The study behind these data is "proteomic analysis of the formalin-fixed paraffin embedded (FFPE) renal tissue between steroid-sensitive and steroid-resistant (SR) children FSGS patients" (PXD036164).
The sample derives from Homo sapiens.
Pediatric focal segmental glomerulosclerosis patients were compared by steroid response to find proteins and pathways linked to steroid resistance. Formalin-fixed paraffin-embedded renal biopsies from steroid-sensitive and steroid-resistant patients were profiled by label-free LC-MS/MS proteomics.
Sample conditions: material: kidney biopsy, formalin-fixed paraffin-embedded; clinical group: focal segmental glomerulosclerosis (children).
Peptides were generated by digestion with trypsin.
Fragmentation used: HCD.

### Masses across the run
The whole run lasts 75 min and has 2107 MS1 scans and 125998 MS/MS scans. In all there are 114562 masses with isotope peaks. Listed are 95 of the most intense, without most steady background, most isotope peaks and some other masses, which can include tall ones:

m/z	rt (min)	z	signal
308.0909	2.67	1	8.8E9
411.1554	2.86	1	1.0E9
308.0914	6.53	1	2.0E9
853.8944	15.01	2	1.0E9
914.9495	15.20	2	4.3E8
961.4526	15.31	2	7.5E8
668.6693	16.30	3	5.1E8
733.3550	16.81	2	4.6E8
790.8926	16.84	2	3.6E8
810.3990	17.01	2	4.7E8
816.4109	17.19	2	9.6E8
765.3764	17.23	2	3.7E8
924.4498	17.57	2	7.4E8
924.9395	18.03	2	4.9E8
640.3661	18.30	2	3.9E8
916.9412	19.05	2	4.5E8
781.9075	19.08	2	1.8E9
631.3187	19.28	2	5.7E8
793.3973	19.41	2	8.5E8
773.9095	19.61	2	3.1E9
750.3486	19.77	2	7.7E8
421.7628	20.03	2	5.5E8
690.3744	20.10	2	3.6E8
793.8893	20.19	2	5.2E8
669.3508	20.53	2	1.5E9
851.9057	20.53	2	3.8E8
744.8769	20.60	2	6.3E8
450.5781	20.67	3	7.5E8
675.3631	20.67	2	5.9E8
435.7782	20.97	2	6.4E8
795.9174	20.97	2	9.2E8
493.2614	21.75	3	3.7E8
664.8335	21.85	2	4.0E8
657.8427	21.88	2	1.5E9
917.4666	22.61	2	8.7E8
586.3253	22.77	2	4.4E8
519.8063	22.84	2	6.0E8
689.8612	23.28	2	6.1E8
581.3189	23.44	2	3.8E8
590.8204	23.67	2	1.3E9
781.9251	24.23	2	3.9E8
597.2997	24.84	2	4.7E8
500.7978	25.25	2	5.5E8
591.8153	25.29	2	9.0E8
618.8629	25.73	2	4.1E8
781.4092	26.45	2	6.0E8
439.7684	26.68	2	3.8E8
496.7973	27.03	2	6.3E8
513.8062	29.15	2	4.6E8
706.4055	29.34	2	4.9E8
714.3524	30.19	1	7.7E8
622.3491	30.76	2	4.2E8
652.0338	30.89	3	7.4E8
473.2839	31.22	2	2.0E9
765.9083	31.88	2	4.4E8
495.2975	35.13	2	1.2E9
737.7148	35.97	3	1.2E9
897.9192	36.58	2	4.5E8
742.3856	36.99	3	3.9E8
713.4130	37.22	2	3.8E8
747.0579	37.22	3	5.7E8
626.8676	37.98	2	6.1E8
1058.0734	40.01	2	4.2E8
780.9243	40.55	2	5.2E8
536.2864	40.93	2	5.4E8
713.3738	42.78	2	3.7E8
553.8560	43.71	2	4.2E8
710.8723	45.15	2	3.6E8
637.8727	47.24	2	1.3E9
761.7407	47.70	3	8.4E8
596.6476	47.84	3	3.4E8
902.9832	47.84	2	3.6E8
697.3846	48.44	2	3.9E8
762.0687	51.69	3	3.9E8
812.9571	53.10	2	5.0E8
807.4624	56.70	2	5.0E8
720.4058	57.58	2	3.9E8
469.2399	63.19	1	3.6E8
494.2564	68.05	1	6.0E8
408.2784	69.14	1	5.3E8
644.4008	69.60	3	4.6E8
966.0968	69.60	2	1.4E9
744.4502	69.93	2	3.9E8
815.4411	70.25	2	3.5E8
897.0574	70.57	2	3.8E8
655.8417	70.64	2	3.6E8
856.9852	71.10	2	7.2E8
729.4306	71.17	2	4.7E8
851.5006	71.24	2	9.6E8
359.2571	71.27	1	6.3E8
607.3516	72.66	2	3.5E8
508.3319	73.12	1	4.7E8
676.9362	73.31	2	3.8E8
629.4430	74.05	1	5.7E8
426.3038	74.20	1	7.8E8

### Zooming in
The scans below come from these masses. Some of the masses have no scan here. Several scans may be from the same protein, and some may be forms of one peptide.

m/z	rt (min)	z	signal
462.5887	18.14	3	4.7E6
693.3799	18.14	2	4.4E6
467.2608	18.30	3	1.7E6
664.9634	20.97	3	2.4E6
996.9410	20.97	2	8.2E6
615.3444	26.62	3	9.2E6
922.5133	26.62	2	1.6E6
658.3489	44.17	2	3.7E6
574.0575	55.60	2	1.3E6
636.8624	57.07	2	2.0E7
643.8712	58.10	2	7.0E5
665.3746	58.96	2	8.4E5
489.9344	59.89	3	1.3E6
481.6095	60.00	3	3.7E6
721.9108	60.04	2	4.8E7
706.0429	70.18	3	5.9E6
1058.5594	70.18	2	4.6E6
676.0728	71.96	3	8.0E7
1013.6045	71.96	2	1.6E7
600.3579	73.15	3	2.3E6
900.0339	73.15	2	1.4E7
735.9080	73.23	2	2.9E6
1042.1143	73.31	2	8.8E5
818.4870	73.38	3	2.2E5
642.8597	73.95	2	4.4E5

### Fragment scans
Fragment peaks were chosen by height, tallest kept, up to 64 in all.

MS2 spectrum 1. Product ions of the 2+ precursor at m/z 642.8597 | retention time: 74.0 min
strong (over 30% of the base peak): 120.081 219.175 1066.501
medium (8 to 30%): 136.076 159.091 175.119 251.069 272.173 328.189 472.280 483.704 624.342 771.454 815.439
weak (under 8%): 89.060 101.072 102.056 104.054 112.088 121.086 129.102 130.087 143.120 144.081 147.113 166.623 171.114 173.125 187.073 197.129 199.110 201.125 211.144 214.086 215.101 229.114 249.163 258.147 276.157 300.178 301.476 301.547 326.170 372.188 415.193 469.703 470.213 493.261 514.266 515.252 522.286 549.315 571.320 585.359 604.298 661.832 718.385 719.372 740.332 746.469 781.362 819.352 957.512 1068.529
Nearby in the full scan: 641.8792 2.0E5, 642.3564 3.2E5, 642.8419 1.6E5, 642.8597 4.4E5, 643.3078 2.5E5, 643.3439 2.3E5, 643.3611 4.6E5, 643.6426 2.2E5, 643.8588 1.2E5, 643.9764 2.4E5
Candidate sequences:
1. (+27.99)-SVLWWLPVEK [90%]
Fragment annotation: 472.28 y4 | 328.19 b3 | 159.09 imm W | 771.45 y6 | 147.11 y1 | 585.36 y5 | 102.06 imm E | 957.51 y7 | 130.09 y1-NH3 | 129.10 y1-H2O | 514.27 b4 | 215.10 b2 | 276.16 y2 | 258.15 y2-H2O

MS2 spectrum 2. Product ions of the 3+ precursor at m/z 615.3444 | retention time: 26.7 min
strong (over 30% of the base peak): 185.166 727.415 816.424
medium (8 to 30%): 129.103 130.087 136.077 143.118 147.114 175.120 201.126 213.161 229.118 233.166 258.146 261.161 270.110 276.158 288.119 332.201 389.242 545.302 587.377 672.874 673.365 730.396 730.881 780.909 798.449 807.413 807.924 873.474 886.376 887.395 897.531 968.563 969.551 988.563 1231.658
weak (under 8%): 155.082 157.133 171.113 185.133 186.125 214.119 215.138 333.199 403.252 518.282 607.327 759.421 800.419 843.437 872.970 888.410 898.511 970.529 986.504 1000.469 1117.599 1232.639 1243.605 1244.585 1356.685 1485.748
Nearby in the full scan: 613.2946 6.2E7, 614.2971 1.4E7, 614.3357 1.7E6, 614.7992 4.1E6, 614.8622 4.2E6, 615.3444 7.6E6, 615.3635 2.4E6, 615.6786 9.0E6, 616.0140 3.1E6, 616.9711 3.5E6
Candidate sequences:
1. VIATDINESK(+14.02)LQELEK [85%]
Fragment annotation: 185.17 a2 | 816.42 y14++ | 213.16 b2 | 201.13 DI-CO internal | 780.91 y13++ | 129.10 y1-H2O | 147.11 y1 | 130.09 y1-NH3 | 672.87 y11++ | 288.12 ATD internal | 988.56 y8 | 1231.66 y10 | 730.40 y12++ | 873.47 y15++ iso1 | 807.41 y14-H2O++ | 270.11 ATD-H2O internal | 276.16 y2 | 807.92 y14-NH3++ | 258.15 y2-H2O | 389.24 y3 | 229.12 DI internal | 518.28 y4 | 607.33 y10-H2O++ | 872.97 y15++ | 1117.60 y9 | 759.42 y6

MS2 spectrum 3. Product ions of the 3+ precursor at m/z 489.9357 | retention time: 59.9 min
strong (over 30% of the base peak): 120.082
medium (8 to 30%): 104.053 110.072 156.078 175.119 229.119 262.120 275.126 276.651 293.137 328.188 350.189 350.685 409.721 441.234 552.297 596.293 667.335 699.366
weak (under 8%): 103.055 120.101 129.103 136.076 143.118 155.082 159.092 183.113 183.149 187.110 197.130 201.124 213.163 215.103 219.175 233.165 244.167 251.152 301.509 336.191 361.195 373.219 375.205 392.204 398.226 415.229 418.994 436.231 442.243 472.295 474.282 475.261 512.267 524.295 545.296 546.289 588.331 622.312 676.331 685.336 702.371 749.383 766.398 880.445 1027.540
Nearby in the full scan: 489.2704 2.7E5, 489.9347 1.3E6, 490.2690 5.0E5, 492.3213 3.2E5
Candidate sequences:
1. LDVLFNVAGFVHH [99%]
Fragment annotation: 120.08 imm F | 110.07 imm H | 667.34 y6 | 596.29 y5 | 328.19 b3 | 275.13 y2-H2O | 156.08 y1 | 229.12 b2 | 262.12 FN internal | 293.14 y2 | 201.12 a2 | 375.21 LFN internal | 880.45 y8 | 215.10 DV internal | 766.40 y7 | 187.11 DV-CO internal | 588.33 b5 | 392.20 y3

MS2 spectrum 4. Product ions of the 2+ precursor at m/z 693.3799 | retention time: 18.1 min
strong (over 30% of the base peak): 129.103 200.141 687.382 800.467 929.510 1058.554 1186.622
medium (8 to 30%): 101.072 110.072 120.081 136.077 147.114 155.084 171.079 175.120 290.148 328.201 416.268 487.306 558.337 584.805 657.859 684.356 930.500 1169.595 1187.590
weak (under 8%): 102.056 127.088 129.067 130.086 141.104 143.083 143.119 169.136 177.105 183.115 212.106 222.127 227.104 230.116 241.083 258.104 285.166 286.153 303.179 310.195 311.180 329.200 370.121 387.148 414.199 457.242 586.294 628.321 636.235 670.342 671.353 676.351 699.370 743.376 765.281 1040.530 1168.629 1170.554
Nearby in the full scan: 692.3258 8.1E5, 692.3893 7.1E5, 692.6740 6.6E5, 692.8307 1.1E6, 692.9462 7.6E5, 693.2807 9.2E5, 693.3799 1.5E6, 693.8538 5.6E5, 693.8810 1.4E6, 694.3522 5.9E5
Candidate sequences:
1. AKQEELEAALQR [99%]
Fragment annotation: 1058.55 y9 | 200.14 b2 | 1186.62 y10 | 687.38 y6 | 800.47 y7 | 929.51 y8 | 558.34 y5 | 175.12 y1 | 584.81 y10-H2O++ | 328.20 b3 | 1169.60 y10-NH3 | 101.07 imm Q | 657.86 y11++ | 487.31 y4 | 416.27 y3 | 102.06 imm E | 285.17 y2-H2O | 183.12 b2-NH3 | 303.18 y2 | 457.24 b4 | 286.15 y2-NH3 | 699.37 b6 | 143.08 AA internal

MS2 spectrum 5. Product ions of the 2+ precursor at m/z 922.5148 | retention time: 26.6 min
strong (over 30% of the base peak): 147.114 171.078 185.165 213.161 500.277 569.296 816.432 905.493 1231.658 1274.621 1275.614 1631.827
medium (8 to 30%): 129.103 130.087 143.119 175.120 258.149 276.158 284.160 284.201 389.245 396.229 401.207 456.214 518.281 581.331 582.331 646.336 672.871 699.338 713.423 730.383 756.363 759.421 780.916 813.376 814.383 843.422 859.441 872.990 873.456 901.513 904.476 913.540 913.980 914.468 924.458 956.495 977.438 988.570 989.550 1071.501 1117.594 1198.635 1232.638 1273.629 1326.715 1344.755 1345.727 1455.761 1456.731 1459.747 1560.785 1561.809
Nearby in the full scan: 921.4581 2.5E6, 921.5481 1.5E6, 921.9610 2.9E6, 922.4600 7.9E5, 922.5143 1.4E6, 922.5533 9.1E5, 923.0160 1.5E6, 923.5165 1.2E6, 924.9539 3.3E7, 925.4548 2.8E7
Same neutral mass as scan 2, in a different charge state and at about the same time. The peaks in common include scan 2's y6, y8, y9, y10, y11++, y12++, y13++ and y14++.
Candidate sequences:
1. VIATDINESK(+14.02)LQELEK [85%]
Fragment annotation: 185.17 a2 | 213.16 b2 | 816.43 y14++ | 1231.66 y10 | 147.11 y1 | 1631.83 y14 | 500.28 b5 | 780.92 y13++ | 129.10 y1-H2O | 988.57 y8 | 913.98 precursor-NH3++ | 389.25 y3 | 672.87 y11++ | 1459.75 y12 | 276.16 y2 | 1344.76 y11 | 258.15 y2-H2O | 130.09 y1-NH3 | 1560.79 y13 | 759.42 y6 | 518.28 y4 | 1117.59 y9 | 1455.76 b13 | 284.20 b3 | 730.38 y12++ | 1326.72 b12 | 646.34 y5

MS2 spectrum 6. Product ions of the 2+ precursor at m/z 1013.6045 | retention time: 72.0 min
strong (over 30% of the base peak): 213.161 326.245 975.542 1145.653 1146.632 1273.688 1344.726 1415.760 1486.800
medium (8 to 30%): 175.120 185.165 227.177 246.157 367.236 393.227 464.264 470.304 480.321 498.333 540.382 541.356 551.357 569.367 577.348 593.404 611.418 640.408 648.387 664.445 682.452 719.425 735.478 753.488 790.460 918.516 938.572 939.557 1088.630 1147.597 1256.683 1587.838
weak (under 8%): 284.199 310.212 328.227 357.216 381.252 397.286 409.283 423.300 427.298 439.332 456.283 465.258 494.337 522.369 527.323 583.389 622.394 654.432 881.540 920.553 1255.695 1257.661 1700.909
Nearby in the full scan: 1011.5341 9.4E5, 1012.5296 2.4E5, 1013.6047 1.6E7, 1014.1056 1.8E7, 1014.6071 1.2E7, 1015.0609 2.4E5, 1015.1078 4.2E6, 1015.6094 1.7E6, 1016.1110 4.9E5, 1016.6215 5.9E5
Candidate sequences:
1. VIILTAAAQGIGQAAALAFAR [99%]
Fragment annotation: 1145.65 y12 | 975.54 y10 | 1344.73 y14 | 1273.69 y13 | 1415.76 y15 | 213.16 b2 | 326.25 b3 | 1486.80 y16 | 1587.84 y17 | 464.26 y4 | 1088.63 y11 | 790.46 y8 | 393.23 y3 | 648.39 y6 | 593.40 b6-H2O | 918.52 y9 | 719.43 y7 | 938.57 b10 | 682.45 b7 | 577.35 y5 | 1256.68 y13-NH3 | 246.16 y2 | 611.42 b6 | 753.49 b8 | 175.12 y1 | 664.45 b7-H2O | 185.17 a2 | 227.18 II internal | 735.48 b8-H2O | 540.38 b5 | 439.33 b4 | 522.37 b5-H2O | 310.21 ILT-H2O internal | 357.22 LTAA internal | 920.55 b10-H2O | 328.23 ILT internal | 881.54 b9

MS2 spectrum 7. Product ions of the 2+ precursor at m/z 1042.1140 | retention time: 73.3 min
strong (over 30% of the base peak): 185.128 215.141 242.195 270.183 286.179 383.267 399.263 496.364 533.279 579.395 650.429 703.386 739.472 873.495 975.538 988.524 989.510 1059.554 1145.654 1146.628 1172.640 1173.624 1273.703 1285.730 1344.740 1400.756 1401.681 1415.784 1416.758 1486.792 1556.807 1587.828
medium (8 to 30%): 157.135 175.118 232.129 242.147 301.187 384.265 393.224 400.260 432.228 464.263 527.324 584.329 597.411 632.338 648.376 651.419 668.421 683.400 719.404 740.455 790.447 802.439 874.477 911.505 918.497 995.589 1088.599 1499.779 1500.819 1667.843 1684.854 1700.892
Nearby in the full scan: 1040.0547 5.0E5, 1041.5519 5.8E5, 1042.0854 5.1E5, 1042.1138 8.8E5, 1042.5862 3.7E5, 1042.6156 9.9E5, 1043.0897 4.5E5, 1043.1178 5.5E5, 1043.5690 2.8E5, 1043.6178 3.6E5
Relative to scan 6, the neutral mass is about 57.02 Da heavier. The peaks in common include scan 6's y6, y8, y10, y12, y13, y14, y15 and y16. Shifted by that mass: scan 6's b2 to 270.18, b3 to 383.27, b6 to 668.42, b7 to 739.47, b10 to 995.59.
Candidate sequences:
1. (+57.02)-VIILTAAAQGIGQAAALAFAR [65%]
Fragment annotation: 383.27 b3 | 399.26 ILTA internal | 270.18 b2 | 1145.65 y12 | 975.54 y10 | 650.43 b6-H2O | 1344.74 y14 | 1273.70 y13 | 286.18 LTA internal | 1415.78 y15 | 739.47 b7 | 579.40 b5-H2O | 1486.79 y16 | 995.59 b10 | 464.26 y4 | 175.12 y1 | 393.22 y3 | 790.45 y8 | 668.42 b6 | 648.38 y6

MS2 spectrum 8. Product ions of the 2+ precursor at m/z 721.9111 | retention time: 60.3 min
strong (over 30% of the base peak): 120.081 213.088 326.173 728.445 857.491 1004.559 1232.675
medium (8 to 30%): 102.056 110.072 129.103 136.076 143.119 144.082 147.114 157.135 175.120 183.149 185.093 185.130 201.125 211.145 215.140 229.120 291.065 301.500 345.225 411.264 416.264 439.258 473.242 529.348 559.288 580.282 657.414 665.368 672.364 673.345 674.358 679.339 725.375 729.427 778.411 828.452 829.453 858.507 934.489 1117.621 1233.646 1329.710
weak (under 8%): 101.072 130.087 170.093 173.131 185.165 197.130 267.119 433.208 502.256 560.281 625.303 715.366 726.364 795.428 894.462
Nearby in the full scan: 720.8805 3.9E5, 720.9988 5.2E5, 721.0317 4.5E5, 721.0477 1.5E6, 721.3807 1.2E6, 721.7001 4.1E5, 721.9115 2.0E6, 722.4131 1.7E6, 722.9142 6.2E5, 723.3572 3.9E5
Candidate sequences:
1. LPDIFEAQIAGLR [99%]
Fragment annotation: 1004.56 y9 | 326.17 b3 | 213.09 PD internal | 857.49 y8 | 728.45 y7 | 120.08 imm F | 1232.68 y11 | 665.37 y12++ | 411.26 a4 | 175.12 y1 | 183.15 a2 | 657.41 y6 | 201.13 DI-CO internal | 211.15 b2 | 157.14 IA-CO internal | 185.13 IA internal | 416.26 y4 | 473.24 PDIF internal | 439.26 b4 | 185.09 PD-CO internal | 529.35 y5 | 345.23 y3 | 102.06 imm E | 229.12 DI internal | 1329.71 y12 | 101.07 imm Q | 715.37 b6

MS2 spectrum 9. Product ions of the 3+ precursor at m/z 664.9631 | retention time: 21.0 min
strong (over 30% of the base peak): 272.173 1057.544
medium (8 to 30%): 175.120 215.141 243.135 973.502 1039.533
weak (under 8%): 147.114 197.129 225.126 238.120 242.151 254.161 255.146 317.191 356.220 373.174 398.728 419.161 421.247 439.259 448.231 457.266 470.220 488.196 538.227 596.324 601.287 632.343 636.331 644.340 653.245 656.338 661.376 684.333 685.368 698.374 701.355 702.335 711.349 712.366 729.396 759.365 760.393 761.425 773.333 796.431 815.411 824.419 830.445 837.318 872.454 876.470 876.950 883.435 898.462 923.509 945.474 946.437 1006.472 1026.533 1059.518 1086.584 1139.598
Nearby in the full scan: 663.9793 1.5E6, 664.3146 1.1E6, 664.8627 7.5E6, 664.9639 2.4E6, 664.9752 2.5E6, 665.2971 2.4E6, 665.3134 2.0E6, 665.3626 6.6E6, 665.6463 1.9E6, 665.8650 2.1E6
Candidate sequences:
1. C(+57.02)NC(+57.02)VC(+57.02)PGTVDTPSLQER [90%]
Fragment annotation: 175.12 y1 | 729.40 y6 | 945.47 y8 | 830.45 y7 | 632.34 y5 | 1026.53 y9-H2O | 712.37 y6-NH3
Probably mixed in: ELLTLDEKDPR, 2+, precursor 664.86. Ions: 243.14 b2 | 272.17 y2 | 356.22 b3 | 644.34 y5 | 872.45 y7 | 973.50 y8 | 1086.58 y9

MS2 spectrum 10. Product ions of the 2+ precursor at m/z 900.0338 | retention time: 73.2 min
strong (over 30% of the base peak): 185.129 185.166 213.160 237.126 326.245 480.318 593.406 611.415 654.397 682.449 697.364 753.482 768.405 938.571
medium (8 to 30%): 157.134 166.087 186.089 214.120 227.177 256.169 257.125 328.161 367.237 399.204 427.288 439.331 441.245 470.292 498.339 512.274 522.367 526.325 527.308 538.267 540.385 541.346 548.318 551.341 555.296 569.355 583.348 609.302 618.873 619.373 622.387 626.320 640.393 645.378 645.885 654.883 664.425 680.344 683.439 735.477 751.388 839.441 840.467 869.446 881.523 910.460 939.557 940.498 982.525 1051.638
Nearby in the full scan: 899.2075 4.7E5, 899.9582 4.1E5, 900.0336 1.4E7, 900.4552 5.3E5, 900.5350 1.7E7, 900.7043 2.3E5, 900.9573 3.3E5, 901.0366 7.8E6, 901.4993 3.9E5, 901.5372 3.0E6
Compared with scan 6, this peptide measures about 227.14 Da lighter. Shared peaks include scan 6's b2, b3, b4, b5, b6, b7, b8 and b10. Shifted by that mass: scan 6's y3 to 166.09 (y1 here), y4 to 237.13 (y2 here).
Candidate sequences:
1. VIILTAAAQGIGQAAALAF [99%]
Fragment annotation: 213.16 b2 | 326.25 b3 | 682.45 b7 | 185.17 a2 | 938.57 b10 | 237.13 y2 | 593.41 b6-H2O | 753.48 b8 | 611.42 b6 | 439.33 b4 | 166.09 y1 | 256.17 AAL internal | 540.39 b5 | 735.48 b8-H2O | 1051.64 b11 | 522.37 b5-H2O | 214.12 AAA internal | 257.13 AQG internal | 328.16 AAQG internal

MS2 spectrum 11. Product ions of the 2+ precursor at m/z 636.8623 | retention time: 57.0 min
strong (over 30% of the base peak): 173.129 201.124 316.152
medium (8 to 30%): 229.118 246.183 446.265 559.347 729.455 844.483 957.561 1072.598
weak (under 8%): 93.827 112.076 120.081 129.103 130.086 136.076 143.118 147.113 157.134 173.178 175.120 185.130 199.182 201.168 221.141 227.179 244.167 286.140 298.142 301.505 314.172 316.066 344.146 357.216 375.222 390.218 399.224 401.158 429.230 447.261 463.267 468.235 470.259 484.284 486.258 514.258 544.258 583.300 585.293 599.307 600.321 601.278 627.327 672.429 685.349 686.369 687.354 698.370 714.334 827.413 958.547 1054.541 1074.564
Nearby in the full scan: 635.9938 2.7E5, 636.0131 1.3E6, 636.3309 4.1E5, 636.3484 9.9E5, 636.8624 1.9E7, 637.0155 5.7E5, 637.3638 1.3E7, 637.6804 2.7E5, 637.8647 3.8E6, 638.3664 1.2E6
Candidate sequences:
1. SLDLDGIIAEVK [99%]
Fragment annotation: 173.13 a2 | 201.12 b2 | 316.15 b3 | 1072.60 y10 | 844.48 y8 | 729.46 y7 | 559.35 y5 | 446.27 y4 | 957.56 y9 | 246.18 y2 | 229.12 LD internal | 147.11 y1 | 375.22 y3 | 357.22 y3-H2O | 399.22 LDGI internal | 286.14 LDG internal | 129.10 y1-H2O | 344.15 DLD internal | 314.17 IAE internal | 672.43 y6 | 130.09 y1-NH3 | 185.13 IA internal | 298.14 b3-H2O | 429.23 b4 | 601.28 b6 | 157.13 IA-CO internal | 544.26 b5

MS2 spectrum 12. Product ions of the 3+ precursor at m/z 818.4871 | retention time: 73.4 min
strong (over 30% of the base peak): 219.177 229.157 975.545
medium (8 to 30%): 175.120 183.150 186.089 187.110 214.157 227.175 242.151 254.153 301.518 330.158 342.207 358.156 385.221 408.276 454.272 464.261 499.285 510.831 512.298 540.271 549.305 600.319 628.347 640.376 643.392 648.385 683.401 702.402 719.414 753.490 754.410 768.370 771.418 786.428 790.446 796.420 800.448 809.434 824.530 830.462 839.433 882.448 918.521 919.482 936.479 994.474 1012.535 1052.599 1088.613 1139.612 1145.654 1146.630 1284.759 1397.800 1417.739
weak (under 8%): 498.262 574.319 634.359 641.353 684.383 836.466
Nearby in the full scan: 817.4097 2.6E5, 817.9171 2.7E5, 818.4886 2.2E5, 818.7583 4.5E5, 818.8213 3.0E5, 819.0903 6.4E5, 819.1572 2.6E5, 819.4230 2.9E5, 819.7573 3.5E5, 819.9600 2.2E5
Candidate sequences: no reliable match

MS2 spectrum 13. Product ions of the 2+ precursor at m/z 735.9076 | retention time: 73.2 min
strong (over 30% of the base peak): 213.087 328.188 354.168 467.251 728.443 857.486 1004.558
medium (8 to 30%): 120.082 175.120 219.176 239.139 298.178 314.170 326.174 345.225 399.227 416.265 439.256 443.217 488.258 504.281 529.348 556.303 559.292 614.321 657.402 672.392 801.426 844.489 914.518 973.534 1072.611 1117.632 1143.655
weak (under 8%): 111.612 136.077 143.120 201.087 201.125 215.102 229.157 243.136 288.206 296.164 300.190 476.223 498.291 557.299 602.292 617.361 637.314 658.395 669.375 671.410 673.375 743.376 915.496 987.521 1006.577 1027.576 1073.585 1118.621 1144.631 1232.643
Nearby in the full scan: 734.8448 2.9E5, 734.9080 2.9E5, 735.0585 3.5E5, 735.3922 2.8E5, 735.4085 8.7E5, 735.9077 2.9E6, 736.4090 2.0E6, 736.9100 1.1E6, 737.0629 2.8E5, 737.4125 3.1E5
Against scan 8, the neutral mass is about 27.99 Da heavier. The peaks in common include scan 8's y1, y3, y4, y5, y6, y7, y8 and y9. Moved by the same mass: scan 8's b2 to 239.14, b3 to 354.17, b4 to 467.25.
Candidate sequences:
1. (+27.99)-LPDIFEAQIAGLR [90%]
Fragment annotation: 1004.56 y9 | 354.17 b3 | 213.09 PD internal | 857.49 y8 | 728.44 y7 | 467.25 b4 | 175.12 y1 | 239.14 b2 | 416.27 y4 | 345.23 y3 | 439.26 a4 | 657.40 y6 | 326.17 a3 | 120.08 imm F | 529.35 y5 | 1117.63 y10 | 614.32 b5 | 1232.64 y11 | 201.09 EA internal | 987.52 y9-NH3 | 288.21 y2

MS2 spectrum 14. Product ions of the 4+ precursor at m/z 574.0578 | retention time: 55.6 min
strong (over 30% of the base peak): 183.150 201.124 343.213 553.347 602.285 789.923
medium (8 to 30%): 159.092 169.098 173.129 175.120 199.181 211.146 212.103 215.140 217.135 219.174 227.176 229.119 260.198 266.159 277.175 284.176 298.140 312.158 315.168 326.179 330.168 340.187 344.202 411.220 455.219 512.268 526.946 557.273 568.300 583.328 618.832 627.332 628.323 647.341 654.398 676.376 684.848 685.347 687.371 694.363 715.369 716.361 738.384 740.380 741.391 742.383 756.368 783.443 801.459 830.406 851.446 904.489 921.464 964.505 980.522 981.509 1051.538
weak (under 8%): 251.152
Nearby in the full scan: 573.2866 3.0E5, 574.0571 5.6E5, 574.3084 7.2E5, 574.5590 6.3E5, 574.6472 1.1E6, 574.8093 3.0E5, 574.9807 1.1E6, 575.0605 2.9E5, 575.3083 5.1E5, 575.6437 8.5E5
Candidate sequences:
1. FPLEDIPLDEK(+14.02)EAAQWLHK [25%]
2. FPLEDIPLDE(+14.02)KEAAQWLHK [10%]
Same sequence; the site is what is uncertain.
Fragment annotation for the leading candidate: 789.92 y13++ | 602.29 b5 | 685.35 y11++ iso1 | 715.37 b6 | 284.18 y2 | 684.85 y11++ | 526.95 y13+++ | 627.33 y10++ | 741.39 y12++ | 568.30 PLEDI internal | 159.09 imm W | 583.33 y4 | 687.37 a6 | 716.36 b18+++ | 964.51 y8-H2O | 217.14 a2 | 266.16 y2-H2O | 647.34 b11-H2O++ | 694.36 y5-NH3 | 340.19 PLE internal | 618.83 y10-NH3++

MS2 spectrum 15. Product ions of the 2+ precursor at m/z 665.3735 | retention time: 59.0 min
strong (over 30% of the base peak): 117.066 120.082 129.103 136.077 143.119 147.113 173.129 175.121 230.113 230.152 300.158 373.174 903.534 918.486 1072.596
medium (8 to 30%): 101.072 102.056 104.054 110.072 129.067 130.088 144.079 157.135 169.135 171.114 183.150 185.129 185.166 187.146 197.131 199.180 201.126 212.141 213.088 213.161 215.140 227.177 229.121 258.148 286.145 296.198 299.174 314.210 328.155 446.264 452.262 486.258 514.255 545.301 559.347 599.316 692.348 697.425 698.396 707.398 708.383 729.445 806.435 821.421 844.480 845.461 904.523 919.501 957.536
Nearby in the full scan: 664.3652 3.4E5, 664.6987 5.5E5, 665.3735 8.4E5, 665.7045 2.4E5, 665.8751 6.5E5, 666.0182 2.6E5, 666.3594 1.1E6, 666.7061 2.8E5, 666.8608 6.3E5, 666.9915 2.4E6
Against scan 11, the neutral mass is about 57.02 Da heavier. Shared peaks include scan 11's y1, y4, y5, y7, y8 and y10. Moved by the same mass: scan 11's b2 to 258.15, b3 to 373.17, b4 to 486.26.
Candidate sequences:
1. (+57.02)-SLDLDGIIAEVK [70%]
Fragment annotation: 230.15 a2 | 1072.60 y10 | 129.10 y1-H2O | 373.17 b3 | 300.16 AEV internal | 117.07 a1 | 147.11 y1 | 844.48 y8 | 258.15 b2 | 102.06 imm E | 729.45 y7 | 446.26 y4 | 559.35 y5 | 130.09 y1-NH3 | 486.26 b4

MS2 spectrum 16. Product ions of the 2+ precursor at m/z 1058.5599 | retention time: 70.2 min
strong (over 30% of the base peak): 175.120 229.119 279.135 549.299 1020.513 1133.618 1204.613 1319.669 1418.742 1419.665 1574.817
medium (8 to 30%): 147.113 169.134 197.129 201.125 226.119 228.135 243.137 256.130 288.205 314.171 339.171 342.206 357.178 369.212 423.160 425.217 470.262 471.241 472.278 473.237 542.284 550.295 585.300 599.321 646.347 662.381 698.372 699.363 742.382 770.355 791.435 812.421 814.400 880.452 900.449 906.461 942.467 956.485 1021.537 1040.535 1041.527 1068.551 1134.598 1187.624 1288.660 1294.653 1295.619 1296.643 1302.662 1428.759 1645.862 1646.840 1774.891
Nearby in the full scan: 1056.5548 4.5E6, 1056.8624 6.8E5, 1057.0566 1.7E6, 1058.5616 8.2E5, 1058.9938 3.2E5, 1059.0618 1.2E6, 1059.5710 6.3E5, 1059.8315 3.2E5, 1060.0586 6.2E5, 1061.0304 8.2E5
Candidate sequences:
1. VELEAK(+27.99)VDALNDEINFLR [90%]
Fragment annotation: 1319.67 y11 | 1418.74 y12 | 1020.51 y8 | 229.12 b2 | 1204.61 y10 | 175.12 y1 | 1574.82 y13 | 1133.62 y9 | 1645.86 y14 | 243.14 EL internal | 201.13 a2 | 791.44 y6 | 342.21 b3 | 698.37 b6 | 906.46 y7 | 357.18 EAK(+27.99) internal | 471.24 b4 | 228.14 AK(+27.99) internal | 1187.62 y10-NH3 | 1774.89 y15 | 314.17 LEA internal | 288.21 y2 | 470.26 LEAK(+27.99) internal | 542.28 b5

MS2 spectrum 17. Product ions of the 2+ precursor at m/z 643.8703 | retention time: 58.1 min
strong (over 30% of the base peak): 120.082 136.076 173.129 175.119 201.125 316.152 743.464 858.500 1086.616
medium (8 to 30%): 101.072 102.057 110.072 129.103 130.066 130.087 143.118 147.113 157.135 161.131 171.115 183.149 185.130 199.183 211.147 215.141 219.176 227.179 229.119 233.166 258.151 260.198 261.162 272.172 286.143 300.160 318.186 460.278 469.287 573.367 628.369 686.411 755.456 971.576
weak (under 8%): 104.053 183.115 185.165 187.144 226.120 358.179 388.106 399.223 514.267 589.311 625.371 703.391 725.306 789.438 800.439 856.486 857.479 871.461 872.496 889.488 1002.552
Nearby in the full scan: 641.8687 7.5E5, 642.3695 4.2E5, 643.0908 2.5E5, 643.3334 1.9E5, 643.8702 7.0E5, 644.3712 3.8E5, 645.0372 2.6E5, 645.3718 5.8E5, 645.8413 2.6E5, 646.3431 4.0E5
Candidate sequences:
1. SLDLDGIIAE(+14.02)VK [40%]
2. SLDLDGIIAEVK(+14.02) [10%]
Same sequence; the site is what is uncertain.
Fragment annotation for the leading candidate: 173.13 a2 | 201.13 b2 | 316.15 b3 | 743.46 y7 | 858.50 y8 | 1086.62 y10 | 129.10 y1-H2O | 147.11 y1 | 573.37 y5 | 971.58 y9 | 286.14 LDG internal | 130.09 y1-NH3 | 460.28 y4 | 399.22 LDGI internal | 183.12 b2-H2O

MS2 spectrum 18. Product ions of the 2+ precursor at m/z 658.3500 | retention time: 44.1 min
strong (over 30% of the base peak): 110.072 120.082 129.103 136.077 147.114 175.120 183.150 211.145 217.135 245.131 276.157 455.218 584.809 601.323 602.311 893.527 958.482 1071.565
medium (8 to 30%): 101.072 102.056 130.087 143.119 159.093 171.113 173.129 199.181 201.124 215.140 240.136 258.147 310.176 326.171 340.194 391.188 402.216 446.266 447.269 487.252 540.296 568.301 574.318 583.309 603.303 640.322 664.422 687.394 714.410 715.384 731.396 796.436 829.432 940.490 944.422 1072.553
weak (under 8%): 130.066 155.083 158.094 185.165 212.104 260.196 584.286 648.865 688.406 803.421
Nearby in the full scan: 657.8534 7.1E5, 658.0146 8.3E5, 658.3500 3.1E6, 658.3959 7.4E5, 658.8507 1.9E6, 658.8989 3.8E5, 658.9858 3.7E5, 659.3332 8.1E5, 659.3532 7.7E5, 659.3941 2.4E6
Candidate sequences:
1. FPLEDIPLDEK [99%]
Fragment annotation: 120.08 imm F | 601.32 y5 | 129.10 y1-H2O | 183.15 PL-CO internal | 958.48 y8 | 217.14 a2 | 1071.57 y9 | 584.81 y10++ | 147.11 y1 | 455.22 PLED internal | 276.16 y2 | 245.13 b2 | 211.15 PL internal | 258.15 y2-H2O | 829.43 y7 | 714.41 y6 | 102.06 imm E | 568.30 PLEDI internal | 130.09 y1-NH3 | 326.17 DIP internal | 391.19 y3 | 715.38 b6 | 583.31 y5-H2O | 487.25 b4 | 584.29 y5-NH3

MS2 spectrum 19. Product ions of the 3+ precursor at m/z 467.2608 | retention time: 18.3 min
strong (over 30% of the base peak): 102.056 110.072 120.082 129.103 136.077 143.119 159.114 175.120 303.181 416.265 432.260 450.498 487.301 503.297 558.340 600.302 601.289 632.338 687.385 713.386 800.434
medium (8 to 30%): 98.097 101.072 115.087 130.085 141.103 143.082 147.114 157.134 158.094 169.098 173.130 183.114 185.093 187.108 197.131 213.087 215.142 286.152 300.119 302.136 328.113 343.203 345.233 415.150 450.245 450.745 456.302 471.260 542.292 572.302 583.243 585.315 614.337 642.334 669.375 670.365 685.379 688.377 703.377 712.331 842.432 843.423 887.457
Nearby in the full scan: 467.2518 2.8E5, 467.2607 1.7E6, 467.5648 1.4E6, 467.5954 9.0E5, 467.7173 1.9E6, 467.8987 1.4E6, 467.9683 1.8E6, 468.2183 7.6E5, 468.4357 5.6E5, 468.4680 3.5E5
Compared with scan 4, the neutral mass is about 14.02 Da heavier. The peaks in common include scan 4's y1, y2, y3, y4, y5 and y6. Moved by the same mass: that scan's b4 to 471.26, b6 to 713.39.
Candidate sequences:
1. AK(+14.02)QEELEAALQR [55%]
2. AKQE(+14.02)ELEAALQR [30%]
Same sequence; the site is what is uncertain.
Fragment annotation for the leading candidate: 558.34 y5 | 600.30 b5 | 102.06 imm E | 175.12 y1 | 487.30 y4 | 416.27 y3 | 687.39 y6 | 303.18 y2 | 713.39 b6 | 471.26 b4 | 101.07 imm Q | 842.43 b7 | 669.38 y6-H2O | 286.15 y2-NH3 | 670.37 y6-NH3 | 197.13 b2-NH3 | 158.09 y1-NH3

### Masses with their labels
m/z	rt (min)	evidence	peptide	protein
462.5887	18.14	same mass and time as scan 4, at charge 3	AKQEELEAALQR	KRT7 (or a close relative)
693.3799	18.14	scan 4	AKQEELEAALQR	KRT7 (or a close relative)
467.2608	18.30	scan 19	AK(+14.02)QEELEAALQR (site uncertain)	KRT7 (or a close relative)
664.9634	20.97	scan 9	C(+57.02)NC(+57.02)VC(+57.02)PGTVDTPSLQER	BDH2
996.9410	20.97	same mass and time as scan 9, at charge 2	C(+57.02)NC(+57.02)VC(+57.02)PGTVDTPSLQER	BDH2
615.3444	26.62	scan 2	VIATDINESK(+14.02)LQELEK	BDH2
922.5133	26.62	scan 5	VIATDINESK(+14.02)LQELEK	BDH2
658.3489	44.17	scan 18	FPLEDIPLDEK	AGPAT3
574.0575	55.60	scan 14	FPLEDIPLDEK(+14.02)EAAQWLHK (only a guess)	AGPAT3, if the peptide is right
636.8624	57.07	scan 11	SLDLDGIIAEVK	KRT7 (or a close relative)
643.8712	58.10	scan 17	SLDLDGIIAE(+14.02)VK (only a guess)	KRT7 (or a close relative), if the peptide is right
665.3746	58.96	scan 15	(+57.02)-SLDLDGIIAEVK (uncertain)	KRT7 (or a close relative), if the peptide is right
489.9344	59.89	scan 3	LDVLFNVAGFVHH	BDH2
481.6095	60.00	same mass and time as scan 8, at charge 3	LPDIFEAQIAGLR	KRT7 (or a close relative)
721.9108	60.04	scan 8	LPDIFEAQIAGLR	KRT7 (or a close relative)
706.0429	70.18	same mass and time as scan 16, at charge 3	VELEAK(+27.99)VDALNDEINFLR	KRT7 (or a close relative)
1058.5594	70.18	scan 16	VELEAK(+27.99)VDALNDEINFLR	KRT7 (or a close relative)
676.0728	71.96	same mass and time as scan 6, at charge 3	VIILTAAAQGIGQAAALAFAR	BDH2
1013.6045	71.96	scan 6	VIILTAAAQGIGQAAALAFAR	BDH2
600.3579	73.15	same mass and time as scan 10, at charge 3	VIILTAAAQGIGQAAALAF	BDH2
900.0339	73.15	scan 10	VIILTAAAQGIGQAAALAF	BDH2
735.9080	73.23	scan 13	(+27.99)-LPDIFEAQIAGLR	KRT7 (or a close relative)
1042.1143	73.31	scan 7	(+57.02)-VIILTAAAQGIGQAAALAFAR (uncertain)	BDH2, if the peptide is right
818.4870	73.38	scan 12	unknown	-
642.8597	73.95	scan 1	(+27.99)-SVLWWLPVEK	SUMF2

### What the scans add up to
- Scans 2, 3, 5, 6, 9 and 10: 5 peptides of Dehydrogenase/reductase SDR family member 6 (BDH2, Q9BUT1). These scans cover residues 8-28, 33-48, 75-87 and 172-188 of its 245 residues. Scan 7 may belong here too.
- Scans 4, 8, 11, 13, 16 and 19: 4 peptides of Keratin, type II cytoskeletal 7 (KRT7, P08729). These scans cover residues 137-149, 209-226, 254-265 and 352-363 of its 469 residues. Scans 15 and 17 may belong here too.